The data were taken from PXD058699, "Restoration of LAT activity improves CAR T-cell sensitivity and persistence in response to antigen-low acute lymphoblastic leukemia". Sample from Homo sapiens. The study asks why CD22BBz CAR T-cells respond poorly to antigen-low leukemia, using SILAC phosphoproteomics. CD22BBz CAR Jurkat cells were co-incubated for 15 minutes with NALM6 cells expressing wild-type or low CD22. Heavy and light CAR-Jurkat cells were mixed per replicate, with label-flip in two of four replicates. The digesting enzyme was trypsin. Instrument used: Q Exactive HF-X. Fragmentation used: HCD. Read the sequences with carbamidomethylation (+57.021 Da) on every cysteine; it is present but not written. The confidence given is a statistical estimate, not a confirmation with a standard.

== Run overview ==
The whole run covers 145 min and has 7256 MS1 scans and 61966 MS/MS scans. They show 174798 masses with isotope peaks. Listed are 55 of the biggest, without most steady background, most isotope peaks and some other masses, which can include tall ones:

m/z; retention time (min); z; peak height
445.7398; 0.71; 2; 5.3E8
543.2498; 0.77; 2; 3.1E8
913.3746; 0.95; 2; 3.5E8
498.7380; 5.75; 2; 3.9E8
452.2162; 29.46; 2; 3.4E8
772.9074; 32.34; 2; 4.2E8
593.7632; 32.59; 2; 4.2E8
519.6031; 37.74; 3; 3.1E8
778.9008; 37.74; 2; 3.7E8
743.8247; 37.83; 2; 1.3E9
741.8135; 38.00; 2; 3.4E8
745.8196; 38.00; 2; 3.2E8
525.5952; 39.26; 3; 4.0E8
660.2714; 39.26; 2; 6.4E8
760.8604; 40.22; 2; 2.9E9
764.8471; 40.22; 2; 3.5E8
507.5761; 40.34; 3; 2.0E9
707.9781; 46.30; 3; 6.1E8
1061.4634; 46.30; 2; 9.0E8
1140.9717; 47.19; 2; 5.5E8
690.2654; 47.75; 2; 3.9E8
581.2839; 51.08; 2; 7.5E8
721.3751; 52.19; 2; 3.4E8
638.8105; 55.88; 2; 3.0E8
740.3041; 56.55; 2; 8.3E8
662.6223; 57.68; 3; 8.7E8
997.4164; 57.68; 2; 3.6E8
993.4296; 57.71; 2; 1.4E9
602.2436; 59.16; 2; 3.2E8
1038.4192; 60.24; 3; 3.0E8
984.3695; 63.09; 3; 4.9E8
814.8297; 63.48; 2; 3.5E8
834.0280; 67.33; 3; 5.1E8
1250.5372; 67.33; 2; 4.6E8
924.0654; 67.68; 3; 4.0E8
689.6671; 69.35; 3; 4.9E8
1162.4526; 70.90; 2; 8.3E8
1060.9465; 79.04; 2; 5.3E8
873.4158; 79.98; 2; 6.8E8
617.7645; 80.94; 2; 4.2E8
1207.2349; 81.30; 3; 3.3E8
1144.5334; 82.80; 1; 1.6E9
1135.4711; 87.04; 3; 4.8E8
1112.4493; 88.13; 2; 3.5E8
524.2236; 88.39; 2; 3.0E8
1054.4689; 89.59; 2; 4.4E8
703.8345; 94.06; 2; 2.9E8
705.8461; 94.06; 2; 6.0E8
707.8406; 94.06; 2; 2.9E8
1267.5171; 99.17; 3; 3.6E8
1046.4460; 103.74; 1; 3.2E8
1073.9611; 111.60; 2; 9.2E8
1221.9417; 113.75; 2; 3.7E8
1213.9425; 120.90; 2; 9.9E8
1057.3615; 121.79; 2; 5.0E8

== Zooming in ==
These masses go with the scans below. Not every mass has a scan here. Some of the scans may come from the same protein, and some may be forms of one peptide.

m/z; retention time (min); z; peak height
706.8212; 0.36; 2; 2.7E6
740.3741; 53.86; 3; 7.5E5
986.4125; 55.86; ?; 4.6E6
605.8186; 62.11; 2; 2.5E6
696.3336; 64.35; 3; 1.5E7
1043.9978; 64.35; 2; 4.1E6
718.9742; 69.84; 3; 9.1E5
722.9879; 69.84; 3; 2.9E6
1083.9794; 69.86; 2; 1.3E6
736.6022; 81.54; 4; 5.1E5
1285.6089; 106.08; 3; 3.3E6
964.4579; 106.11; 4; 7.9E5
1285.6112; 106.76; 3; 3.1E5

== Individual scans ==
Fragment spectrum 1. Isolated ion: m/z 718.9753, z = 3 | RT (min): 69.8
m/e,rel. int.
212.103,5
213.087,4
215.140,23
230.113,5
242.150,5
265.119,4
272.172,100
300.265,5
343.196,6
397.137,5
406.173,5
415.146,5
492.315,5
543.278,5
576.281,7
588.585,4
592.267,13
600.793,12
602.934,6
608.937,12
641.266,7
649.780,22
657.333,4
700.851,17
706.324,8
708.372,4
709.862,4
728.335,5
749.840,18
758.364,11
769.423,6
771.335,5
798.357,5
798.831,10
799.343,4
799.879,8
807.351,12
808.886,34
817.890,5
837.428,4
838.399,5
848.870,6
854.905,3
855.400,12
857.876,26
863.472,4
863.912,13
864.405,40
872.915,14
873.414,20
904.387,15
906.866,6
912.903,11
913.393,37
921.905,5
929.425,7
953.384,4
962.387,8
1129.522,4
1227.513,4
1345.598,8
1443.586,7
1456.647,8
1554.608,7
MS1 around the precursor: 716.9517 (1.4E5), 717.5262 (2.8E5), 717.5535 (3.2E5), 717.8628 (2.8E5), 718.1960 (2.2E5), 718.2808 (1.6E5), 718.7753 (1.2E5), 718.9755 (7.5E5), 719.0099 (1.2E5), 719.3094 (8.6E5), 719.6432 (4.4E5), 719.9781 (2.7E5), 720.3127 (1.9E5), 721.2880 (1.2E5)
Peak assignments: 215.140 b2; 272.172 y2; 343.196 b3; 592.267 y4-NH3; 641.266 y9++; 649.780 y10-H3PO4++; 706.324 y11-H3PO4++; 749.840 y12-H3PO4++; 798.831 y12++; 807.351 y13-H3PO4++; 838.399 y6; 857.876 y14-H3PO4++; 906.866 y14++; 921.905 y15-H3PO4++; 962.387 y15-NH3++
Top hit: TLQTDSIDS[+79.9663]FETQRT[+79.9663]PR, fairly high; TLQTDSIDSFET[+79.9663]QRT[+79.9663]PR, very low; TLQTDSIDS[+79.9663]FET[+79.9663]QRTPR, very low
Localization is not certain.

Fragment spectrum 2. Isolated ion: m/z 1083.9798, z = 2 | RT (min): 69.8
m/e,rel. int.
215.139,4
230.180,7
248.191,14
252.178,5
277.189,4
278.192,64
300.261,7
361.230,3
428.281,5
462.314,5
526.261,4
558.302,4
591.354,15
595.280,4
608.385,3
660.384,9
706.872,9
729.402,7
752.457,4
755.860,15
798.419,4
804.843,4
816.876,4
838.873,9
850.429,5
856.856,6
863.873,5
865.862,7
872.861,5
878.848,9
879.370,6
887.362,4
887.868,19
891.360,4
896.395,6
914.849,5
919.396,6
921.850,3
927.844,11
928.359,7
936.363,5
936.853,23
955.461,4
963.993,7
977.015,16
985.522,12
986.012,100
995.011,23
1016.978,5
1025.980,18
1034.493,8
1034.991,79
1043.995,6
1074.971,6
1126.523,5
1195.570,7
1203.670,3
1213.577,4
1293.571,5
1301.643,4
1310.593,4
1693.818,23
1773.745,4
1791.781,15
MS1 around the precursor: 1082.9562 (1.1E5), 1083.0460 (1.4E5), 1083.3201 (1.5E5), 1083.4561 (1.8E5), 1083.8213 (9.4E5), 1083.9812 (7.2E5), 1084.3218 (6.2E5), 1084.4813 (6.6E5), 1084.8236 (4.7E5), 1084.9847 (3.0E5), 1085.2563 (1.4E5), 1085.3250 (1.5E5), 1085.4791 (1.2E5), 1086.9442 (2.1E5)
Relative to scan 1, this peptide measures about 12.04 Da heavier. The peaks in common include that scan's b2. Shifted by that mass, divided by the ion's charge: that scan's y6 to 850.429, y12++ to 804.843.
Peak assignments: 215.139 b2; 278.192 y2; 361.230 y3-H3PO4; 558.302 y9-H3PO4++; 752.457 y6-H3PO4; 755.860 y12-H3PO4++; 804.843 y12++; 850.429 y6; 896.395 b15-H3PO4++; 936.363 b8-H2O; 1034.991 precursor-H3PO4++; 1074.971 precursor-H2O++; 1126.523 y8; 1195.570 y9-H2O; 1213.577 y9; 1310.593 y10-H2O; 1791.781 b15-H3PO4
Top hit: TLQTDS[+79.9663]IDSFETQR[+6.0201]T[+79.9663]PR[+6.0201], fairly high

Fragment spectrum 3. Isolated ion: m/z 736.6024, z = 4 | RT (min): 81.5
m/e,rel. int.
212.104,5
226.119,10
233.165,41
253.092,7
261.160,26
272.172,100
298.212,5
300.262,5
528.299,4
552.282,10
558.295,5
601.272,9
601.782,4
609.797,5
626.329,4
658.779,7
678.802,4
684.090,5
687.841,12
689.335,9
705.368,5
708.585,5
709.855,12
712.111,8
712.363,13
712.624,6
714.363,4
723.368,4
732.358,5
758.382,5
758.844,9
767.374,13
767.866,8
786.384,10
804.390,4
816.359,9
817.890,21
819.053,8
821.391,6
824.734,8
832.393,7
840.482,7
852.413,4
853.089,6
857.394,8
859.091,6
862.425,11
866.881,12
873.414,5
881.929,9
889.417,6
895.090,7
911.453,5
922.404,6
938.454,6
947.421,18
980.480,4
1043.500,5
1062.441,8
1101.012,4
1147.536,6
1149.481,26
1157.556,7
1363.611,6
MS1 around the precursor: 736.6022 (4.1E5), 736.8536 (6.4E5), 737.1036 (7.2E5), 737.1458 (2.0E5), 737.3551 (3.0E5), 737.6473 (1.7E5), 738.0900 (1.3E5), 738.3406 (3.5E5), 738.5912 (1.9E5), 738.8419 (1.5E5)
Peak assignments: 233.165 a2; 253.092 int. DH; 261.160 b2; 272.172 y2; 552.282 y9-H3PO4++; 601.272 y9++; 609.797 y10-H3PO4++; 626.329 b5; 658.779 y10++; 709.855 y12-H3PO4++; 712.111 precursor-H3PO4++++; 712.363 precursor-H3PO4++++ M+1; 714.363 b12++; 758.844 y12++; 767.374 y13-H3PO4++; 816.359 y13++; 817.890 y14-H3PO4++; 819.053 y20+++; 857.394 y21+++; 866.881 y14++; 881.929 y15-H3PO4++; 895.090 y22+++; 922.404 y15-NH3++; 980.480 b17-NH3++
Top hit: LFLDHDKTLQTDSIDSFETQRT[+79.9663]PR, fairly high; LFLDHDKTLQTDSIDS[+79.9663]FETQRTPR, very low
Localization is not certain.

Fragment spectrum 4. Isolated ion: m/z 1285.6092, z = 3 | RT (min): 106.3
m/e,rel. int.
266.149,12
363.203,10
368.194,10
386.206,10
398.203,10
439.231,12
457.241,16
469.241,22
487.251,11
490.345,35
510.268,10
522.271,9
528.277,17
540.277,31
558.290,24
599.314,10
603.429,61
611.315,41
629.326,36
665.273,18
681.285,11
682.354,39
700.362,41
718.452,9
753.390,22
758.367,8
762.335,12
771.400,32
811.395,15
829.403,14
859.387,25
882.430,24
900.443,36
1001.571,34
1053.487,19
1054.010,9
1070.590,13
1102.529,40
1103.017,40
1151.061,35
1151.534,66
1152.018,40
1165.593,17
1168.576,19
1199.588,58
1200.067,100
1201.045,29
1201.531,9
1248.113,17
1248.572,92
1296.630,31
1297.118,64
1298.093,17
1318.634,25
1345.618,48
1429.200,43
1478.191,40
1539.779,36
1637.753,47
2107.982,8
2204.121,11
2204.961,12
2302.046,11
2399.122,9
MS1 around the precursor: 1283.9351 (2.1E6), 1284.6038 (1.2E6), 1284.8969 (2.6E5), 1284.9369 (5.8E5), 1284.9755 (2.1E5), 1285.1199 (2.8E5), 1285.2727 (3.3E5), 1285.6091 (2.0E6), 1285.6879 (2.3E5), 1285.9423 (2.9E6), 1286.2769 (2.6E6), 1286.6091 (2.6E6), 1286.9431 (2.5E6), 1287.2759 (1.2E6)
Peak assignments: 266.149 int. PPA; 363.203 int. PPAP; 398.203 b5-H2O; 469.241 b6-H2O; 487.251 b6; 490.345 y4; 540.277 b7-H2O; 558.290 b7; 603.429 y5; 611.315 b8-H2O; 629.326 b8; 682.354 b9-H2O; 700.362 b9; 718.452 y6; 753.390 b10-H2O; 762.335 y13-NH3++; 771.400 b10; 882.430 b11-H2O; 900.443 b11; 1001.571 y9; 1054.010 y19-H3PO4++; 1070.590 y10-H3PO4; 1102.529 y20-H3PO4++; 1151.061 y21-H3PO4++; 1165.593 b14; 1168.576 y10; 1199.588 y22-H3PO4++; 1248.113 y23-H3PO4++; 1248.572 y22++; 1296.630 y24-H3PO4++; 1345.618 y24++; 1429.200 y27-H3PO4++; 1478.191 y27++; 1539.779 y14-H3PO4; 1637.753 y14; 2204.961 y19; 2302.046 y20
Top hit: TAATAAAAAAEPPAPPPPPPPEEDPEQDS[+79.9663]GPEDLPLVR[+6.0201], fairly high

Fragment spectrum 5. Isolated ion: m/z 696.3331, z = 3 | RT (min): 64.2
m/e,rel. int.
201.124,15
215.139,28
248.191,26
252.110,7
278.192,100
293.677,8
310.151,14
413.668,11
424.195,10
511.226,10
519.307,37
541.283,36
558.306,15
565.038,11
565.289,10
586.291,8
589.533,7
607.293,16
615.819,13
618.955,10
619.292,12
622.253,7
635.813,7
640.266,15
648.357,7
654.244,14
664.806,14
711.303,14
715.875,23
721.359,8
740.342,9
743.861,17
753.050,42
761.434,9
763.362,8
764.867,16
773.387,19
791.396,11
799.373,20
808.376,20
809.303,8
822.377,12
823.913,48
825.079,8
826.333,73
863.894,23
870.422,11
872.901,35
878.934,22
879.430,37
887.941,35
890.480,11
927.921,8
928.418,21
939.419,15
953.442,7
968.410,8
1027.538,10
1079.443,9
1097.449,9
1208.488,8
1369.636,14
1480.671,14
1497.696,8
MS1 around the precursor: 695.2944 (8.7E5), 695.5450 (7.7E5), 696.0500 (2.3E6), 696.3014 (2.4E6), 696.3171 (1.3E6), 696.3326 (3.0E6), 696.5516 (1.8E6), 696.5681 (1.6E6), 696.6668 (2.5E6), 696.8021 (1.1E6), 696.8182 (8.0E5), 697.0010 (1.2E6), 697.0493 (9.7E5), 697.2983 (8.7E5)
Relative to scan 2, the neutral mass is about 79.97 Da lighter. Shared peaks include that scan's b2 and y2. Shifted by that mass, divided by the ion's charge: that scan's y12++ to 764.867.
Peak assignments: 215.139 b2; 278.192 y2; 558.306 y9-H3PO4++; 607.293 y9++; 615.819 y10-H3PO4++; 664.806 y10++; 715.875 y12-H3PO4++; 764.867 y12++; 773.387 y13-H3PO4++; 822.377 y13++; 823.913 y14-H3PO4++; 863.894 y14-H2O++; 872.901 y14++; 887.941 y15-H3PO4++; 927.921 y15-H2O++; 928.418 y15-NH3++
Top hit: TLQTDSIDSFETQR[+6.0201]T[+79.9663]PR[+6.0201], fairly high; TLQTDSIDS[+79.9663]FETQR[+6.0201]TPR[+6.0201], very low; TLQTDSIDSFET[+79.9663]QR[+6.0201]TPR[+6.0201], very low
Localization is not certain.

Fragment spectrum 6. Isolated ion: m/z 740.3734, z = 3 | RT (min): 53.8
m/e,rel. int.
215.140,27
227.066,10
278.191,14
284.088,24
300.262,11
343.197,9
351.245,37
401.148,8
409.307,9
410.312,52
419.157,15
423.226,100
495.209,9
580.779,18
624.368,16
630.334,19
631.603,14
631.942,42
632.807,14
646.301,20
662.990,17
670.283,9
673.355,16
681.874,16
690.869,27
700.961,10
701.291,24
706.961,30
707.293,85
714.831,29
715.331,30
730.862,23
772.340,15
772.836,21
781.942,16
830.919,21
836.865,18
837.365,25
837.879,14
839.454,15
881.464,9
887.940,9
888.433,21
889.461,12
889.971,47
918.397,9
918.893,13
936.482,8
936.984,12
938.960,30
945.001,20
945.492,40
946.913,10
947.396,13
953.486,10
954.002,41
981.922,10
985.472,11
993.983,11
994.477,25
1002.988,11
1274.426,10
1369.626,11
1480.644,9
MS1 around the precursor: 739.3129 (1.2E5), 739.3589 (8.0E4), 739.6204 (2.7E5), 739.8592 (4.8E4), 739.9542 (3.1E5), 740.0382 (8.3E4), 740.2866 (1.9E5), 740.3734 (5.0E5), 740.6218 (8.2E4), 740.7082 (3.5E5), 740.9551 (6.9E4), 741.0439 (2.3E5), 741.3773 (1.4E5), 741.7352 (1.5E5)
Relative to scan 5, this peptide measures about 132.12 Da heavier. Recurring here: scan 5's b2. Shifted by that mass, divided by the ion's charge: that scan's y2 to 410.312 (y3 here), y9++ to 673.355 (y10++ here), y10++ to 730.862 (y11++ here), y12++ to 830.919 (y13++ here), y13++ to 888.433 (y14++ here).
Peak assignments: 215.140 b2; 343.197 b3; 410.312 y3; 624.368 y10-H3PO4++; 646.301 b6; 673.355 y10++; 681.874 y11-H3PO4++; 730.862 y11++; 781.942 y13-H3PO4++; 830.919 y13++; 839.454 y14-H3PO4++; 888.433 y14++; 889.971 y15-H3PO4++; 938.960 y15++; 954.002 y16-H3PO4++; 993.983 y16-H2O++; 994.477 y16-NH3++; 1002.988 y16++
Top hit: TLQTDSIDSFETQR[+6.0201]T[+79.9663]PR[+6.0201]K[+4.0251], medium; TLQTDSIDS[+79.9663]FETQR[+6.0201]TPR[+6.0201]K[+4.0251], very low
Localization is not certain.

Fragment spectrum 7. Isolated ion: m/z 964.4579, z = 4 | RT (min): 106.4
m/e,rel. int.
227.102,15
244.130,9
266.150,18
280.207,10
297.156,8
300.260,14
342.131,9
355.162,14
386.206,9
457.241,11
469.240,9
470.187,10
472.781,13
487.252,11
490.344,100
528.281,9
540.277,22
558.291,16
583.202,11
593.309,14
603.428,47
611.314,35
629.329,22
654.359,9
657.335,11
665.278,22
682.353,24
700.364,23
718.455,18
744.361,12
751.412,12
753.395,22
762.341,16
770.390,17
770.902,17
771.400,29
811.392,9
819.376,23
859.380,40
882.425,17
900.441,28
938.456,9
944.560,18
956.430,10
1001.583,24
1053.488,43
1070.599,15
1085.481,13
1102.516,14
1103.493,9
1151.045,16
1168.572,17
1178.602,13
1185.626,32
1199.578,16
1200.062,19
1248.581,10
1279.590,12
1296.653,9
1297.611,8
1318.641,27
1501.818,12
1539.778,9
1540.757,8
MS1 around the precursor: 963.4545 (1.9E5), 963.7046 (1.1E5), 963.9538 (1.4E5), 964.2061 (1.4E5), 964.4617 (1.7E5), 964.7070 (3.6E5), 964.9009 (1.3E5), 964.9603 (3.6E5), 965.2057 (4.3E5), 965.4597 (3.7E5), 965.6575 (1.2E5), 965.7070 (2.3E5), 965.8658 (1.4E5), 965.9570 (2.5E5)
The same neutral mass as scan 4, in a different charge state and at about the same time. The peaks in common include that scan's b10, b11, y4, y5, y6, y9, y10 and y22++.
Peak assignments: 227.102 int. EP; 244.130 b3; 266.150 int. PPA; 280.207 y2; 342.131 int. EDP; 355.162 int. PEQ; 469.240 b6-H2O; 470.187 int. DPEQ; 472.781 y8++; 487.252 b6; 490.344 y4; 540.277 b7-H2O; 558.291 b7; 593.309 y11-H3PO4++; 603.428 y5; 611.314 b8-H2O; 629.329 b8; 657.335 y12-H3PO4++; 665.278 int. PPPEED; 682.353 b9-H2O; 700.364 b9; 718.455 y6; 753.395 b10-H2O; 762.341 y13-NH3++; 770.390 y14-H3PO4++; 771.400 b10; 819.376 y14++; 882.425 b11-H2O; 900.441 b11; 944.560 y8; 1001.583 y9; 1070.599 y10-H3PO4; 1102.516 y20-H3PO4++; 1151.045 y21-H3PO4++; 1168.572 y10; 1185.626 y11-H3PO4; 1199.578 y22-H3PO4++; 1200.062 y21++; 1248.581 y22++; 1296.653 y24-H3PO4++; 1539.778 y14-H3PO4
Top hit: TAATAAAAAAEPPAPPPPPPPEEDPEQDS[+79.9663]GPEDLPLVR[+6.0201], high

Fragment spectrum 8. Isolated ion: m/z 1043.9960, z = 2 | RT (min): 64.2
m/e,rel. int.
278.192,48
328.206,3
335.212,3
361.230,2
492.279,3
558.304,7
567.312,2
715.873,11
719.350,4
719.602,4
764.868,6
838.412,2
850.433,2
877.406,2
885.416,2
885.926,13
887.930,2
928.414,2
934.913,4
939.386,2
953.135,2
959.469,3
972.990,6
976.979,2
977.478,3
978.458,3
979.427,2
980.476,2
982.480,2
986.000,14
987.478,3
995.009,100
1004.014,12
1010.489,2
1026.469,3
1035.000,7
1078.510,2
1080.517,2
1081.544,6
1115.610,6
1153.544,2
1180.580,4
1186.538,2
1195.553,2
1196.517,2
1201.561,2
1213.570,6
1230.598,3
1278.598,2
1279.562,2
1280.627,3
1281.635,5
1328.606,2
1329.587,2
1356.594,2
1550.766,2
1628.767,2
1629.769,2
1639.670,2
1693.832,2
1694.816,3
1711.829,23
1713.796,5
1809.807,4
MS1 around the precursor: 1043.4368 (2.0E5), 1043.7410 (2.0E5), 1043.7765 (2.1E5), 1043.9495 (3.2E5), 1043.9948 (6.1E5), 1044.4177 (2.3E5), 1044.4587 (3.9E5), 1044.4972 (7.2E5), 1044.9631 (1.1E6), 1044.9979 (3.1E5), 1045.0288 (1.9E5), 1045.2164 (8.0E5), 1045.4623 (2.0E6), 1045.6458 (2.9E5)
Against scan 2, this peptide measures about 79.97 Da lighter. Shared peaks include that scan's y2, y6 and y9. Moved by the same mass, divided by the ion's charge: scan 2's y12++ to 764.868.
Peak assignments: 278.192 y2; 361.230 y3-H3PO4; 558.304 y9-H3PO4++; 715.873 y12-H3PO4++; 764.868 y12++; 850.433 y6; 887.930 y15-H3PO4++; 928.414 y15-NH3++; 995.009 precursor-H3PO4++; 1035.000 precursor-H2O++; 1115.610 y9-H3PO4; 1195.553 y9-H2O; 1213.570 y9; 1328.606 y10; 1628.767 b14; 1629.769 b14 M+1; 1711.829 b15-H3PO4; 1809.807 b15
Top hit: TLQTDSIDSFETQR[+6.0201]T[+79.9663]PR[+6.0201], fairly high

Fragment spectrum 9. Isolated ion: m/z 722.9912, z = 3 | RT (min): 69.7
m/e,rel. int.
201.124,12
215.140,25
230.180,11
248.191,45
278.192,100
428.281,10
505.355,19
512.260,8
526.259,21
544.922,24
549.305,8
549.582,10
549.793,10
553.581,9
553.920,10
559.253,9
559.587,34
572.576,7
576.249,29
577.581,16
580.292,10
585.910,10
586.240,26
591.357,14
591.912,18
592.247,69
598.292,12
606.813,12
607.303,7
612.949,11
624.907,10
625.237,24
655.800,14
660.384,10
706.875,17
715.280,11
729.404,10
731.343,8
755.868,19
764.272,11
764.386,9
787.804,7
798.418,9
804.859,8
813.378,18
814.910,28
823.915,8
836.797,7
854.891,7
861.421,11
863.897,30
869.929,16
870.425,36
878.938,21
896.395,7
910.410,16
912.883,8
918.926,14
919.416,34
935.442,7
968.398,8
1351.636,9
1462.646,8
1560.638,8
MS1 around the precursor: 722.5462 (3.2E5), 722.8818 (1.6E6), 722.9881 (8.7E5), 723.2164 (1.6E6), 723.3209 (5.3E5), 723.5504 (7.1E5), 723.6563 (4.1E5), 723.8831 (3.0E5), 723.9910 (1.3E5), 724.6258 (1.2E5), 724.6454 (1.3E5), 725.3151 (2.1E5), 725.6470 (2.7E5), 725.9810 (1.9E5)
Same neutral mass as scan 2, at another charge and at about the same time. A modification may sit on another residue here, which would move the fragments between the two sites. Shared peaks include that scan's b2, y2 and y12++.
Peak assignments: 215.140 b2; 278.192 y2; 598.292 y9-H3PO4++; 655.800 y10-H3PO4++; 755.868 y12-H3PO4++; 804.859 y12++; 813.378 y13-H3PO4++; 854.891 b14++; 863.897 y14-H3PO4++; 896.395 b15-H3PO4++; 912.883 y14++; 968.398 y15-NH3++
Top hit: TLQTDSIDS[+79.9663]FETQR[+6.0201]T[+79.9663]PR[+6.0201], low; TLQTDSIDSFET[+79.9663]QR[+6.0201]T[+79.9663]PR[+6.0201], very low
Localization is not certain.

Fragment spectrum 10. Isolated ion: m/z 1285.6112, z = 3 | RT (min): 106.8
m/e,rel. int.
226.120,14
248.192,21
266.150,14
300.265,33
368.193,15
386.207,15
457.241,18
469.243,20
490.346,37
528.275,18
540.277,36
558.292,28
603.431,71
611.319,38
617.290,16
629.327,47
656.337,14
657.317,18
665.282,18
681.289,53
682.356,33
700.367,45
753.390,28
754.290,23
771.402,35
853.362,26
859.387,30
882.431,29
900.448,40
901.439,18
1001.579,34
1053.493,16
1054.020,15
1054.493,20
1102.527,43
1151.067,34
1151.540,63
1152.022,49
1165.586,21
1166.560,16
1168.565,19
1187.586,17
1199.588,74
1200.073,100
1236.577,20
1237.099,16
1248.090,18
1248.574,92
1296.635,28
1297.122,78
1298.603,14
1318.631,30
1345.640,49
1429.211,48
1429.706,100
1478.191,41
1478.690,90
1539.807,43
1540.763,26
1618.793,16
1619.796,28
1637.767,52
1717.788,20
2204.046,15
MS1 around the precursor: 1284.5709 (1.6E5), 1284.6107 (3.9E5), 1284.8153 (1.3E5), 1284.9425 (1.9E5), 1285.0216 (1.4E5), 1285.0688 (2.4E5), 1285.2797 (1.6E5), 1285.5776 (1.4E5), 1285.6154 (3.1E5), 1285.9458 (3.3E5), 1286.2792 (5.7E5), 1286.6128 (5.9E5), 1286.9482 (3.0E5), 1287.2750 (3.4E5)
Same precursor as scan 4 and at about the same time. Shared peaks include scan 4's y4, y5, y9, y10, y14, y22++, y24++ and y27++.
Peak assignments: 226.120 b3-H2O; 266.150 int. PPA; 469.243 b6-H2O; 490.346 y4; 540.277 b7-H2O; 558.292 b7; 603.431 y5; 611.319 b8-H2O; 629.327 b8; 665.282 int. PPPEED; 682.356 b9-H2O; 700.367 b9; 753.390 b10-H2O; 771.402 b10; 882.431 b11-H2O; 900.448 b11; 1001.579 y9; 1054.020 y19-H3PO4++; 1102.527 y20-H3PO4++; 1151.067 y21-H3PO4++; 1151.540 y10-NH3; 1165.586 b14; 1168.565 y10; 1199.588 y22-H3PO4++; 1248.574 y22++; 1296.635 y24-H3PO4++; 1345.640 y24++; 1429.211 y27-H3PO4++; 1429.706 y27-H3PO4++ M+1; 1478.191 y27++; 1478.690 y27++ M+1; 1637.767 y14; 2204.046 y20-H3PO4
Top hit: TAATAAAAAAEPPAPPPPPPPEEDPEQDS[+79.9663]GPEDLPLVR[+6.0201], fairly high

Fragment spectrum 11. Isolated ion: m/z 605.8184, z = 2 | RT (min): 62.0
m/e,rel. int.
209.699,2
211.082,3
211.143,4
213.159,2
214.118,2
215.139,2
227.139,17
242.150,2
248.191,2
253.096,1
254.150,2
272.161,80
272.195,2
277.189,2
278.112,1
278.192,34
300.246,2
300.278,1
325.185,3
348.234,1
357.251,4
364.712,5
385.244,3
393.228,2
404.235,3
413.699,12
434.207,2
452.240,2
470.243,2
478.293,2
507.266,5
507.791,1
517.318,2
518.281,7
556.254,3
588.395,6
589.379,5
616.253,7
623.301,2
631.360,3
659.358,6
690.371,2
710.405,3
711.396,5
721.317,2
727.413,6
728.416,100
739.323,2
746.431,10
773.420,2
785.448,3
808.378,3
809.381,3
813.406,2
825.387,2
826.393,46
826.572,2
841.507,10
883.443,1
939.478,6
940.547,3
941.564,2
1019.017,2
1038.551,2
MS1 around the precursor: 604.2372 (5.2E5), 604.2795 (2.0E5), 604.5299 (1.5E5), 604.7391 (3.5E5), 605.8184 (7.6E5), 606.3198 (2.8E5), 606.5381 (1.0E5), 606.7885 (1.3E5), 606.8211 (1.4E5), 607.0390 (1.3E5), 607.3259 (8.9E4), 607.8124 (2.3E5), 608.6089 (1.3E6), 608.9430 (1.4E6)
Peak assignments: 211.143 int. IP; 213.159 int. VI; 254.150 b3-H2O; 272.161 b3; 278.192 y2; 325.185 int. PIN; 357.251 a4; 364.712 y7-H3PO4++; 385.244 b4; 404.235 y4-H3PO4; 413.699 y7++; 470.243 y8++; 518.281 y5-H3PO4; 616.253 y5; 631.360 y6-H3PO4; 728.416 y7-H3PO4; 808.378 y7-H2O; 826.393 y7; 841.507 y8-H3PO4; 939.478 y8; 1038.551 y9
Top hit: TAVIPINGS[+79.9663]PR[+6.0201], high

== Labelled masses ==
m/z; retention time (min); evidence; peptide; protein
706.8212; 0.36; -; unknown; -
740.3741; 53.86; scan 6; TLQTDSIDSFETQR[+6.0201]T[+79.9663]PR[+6.0201]K[+4.0251] (site uncertain); RB1
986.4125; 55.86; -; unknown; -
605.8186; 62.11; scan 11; TAVIPINGS[+79.9663]PR[+6.0201]; RB1
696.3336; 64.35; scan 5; TLQTDSIDSFETQR[+6.0201]T[+79.9663]PR[+6.0201] (site uncertain); RB1
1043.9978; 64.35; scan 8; TLQTDSIDSFETQR[+6.0201]T[+79.9663]PR[+6.0201]; RB1
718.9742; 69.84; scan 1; TLQTDSIDS[+79.9663]FETQRT[+79.9663]PR (site uncertain); RB1
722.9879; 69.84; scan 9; TLQTDSIDS[+79.9663]FETQR[+6.0201]T[+79.9663]PR[+6.0201] (site uncertain); RB1
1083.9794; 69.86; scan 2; TLQTDS[+79.9663]IDSFETQR[+6.0201]T[+79.9663]PR[+6.0201]; RB1
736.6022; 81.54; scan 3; LFLDHDKTLQTDSIDSFETQRT[+79.9663]PR (site uncertain); RB1
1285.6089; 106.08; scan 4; TAATAAAAAAEPPAPPPPPPPEEDPEQDS[+79.9663]GPEDLPLVR[+6.0201]; RB1
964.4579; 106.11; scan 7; TAATAAAAAAEPPAPPPPPPPEEDPEQDS[+79.9663]GPEDLPLVR[+6.0201]; RB1
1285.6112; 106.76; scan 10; TAATAAAAAAEPPAPPPPPPPEEDPEQDS[+79.9663]GPEDLPLVR[+6.0201]; RB1

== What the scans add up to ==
- Scans 1, 2, 3, 4, 5, 6, 7, 8, 9, 10 and 11: 5 peptides of Retinoblastoma-associated protein (RB1, P06400). These scans cover residues 9-46, 241-251 and 335-359 of its 928 residues.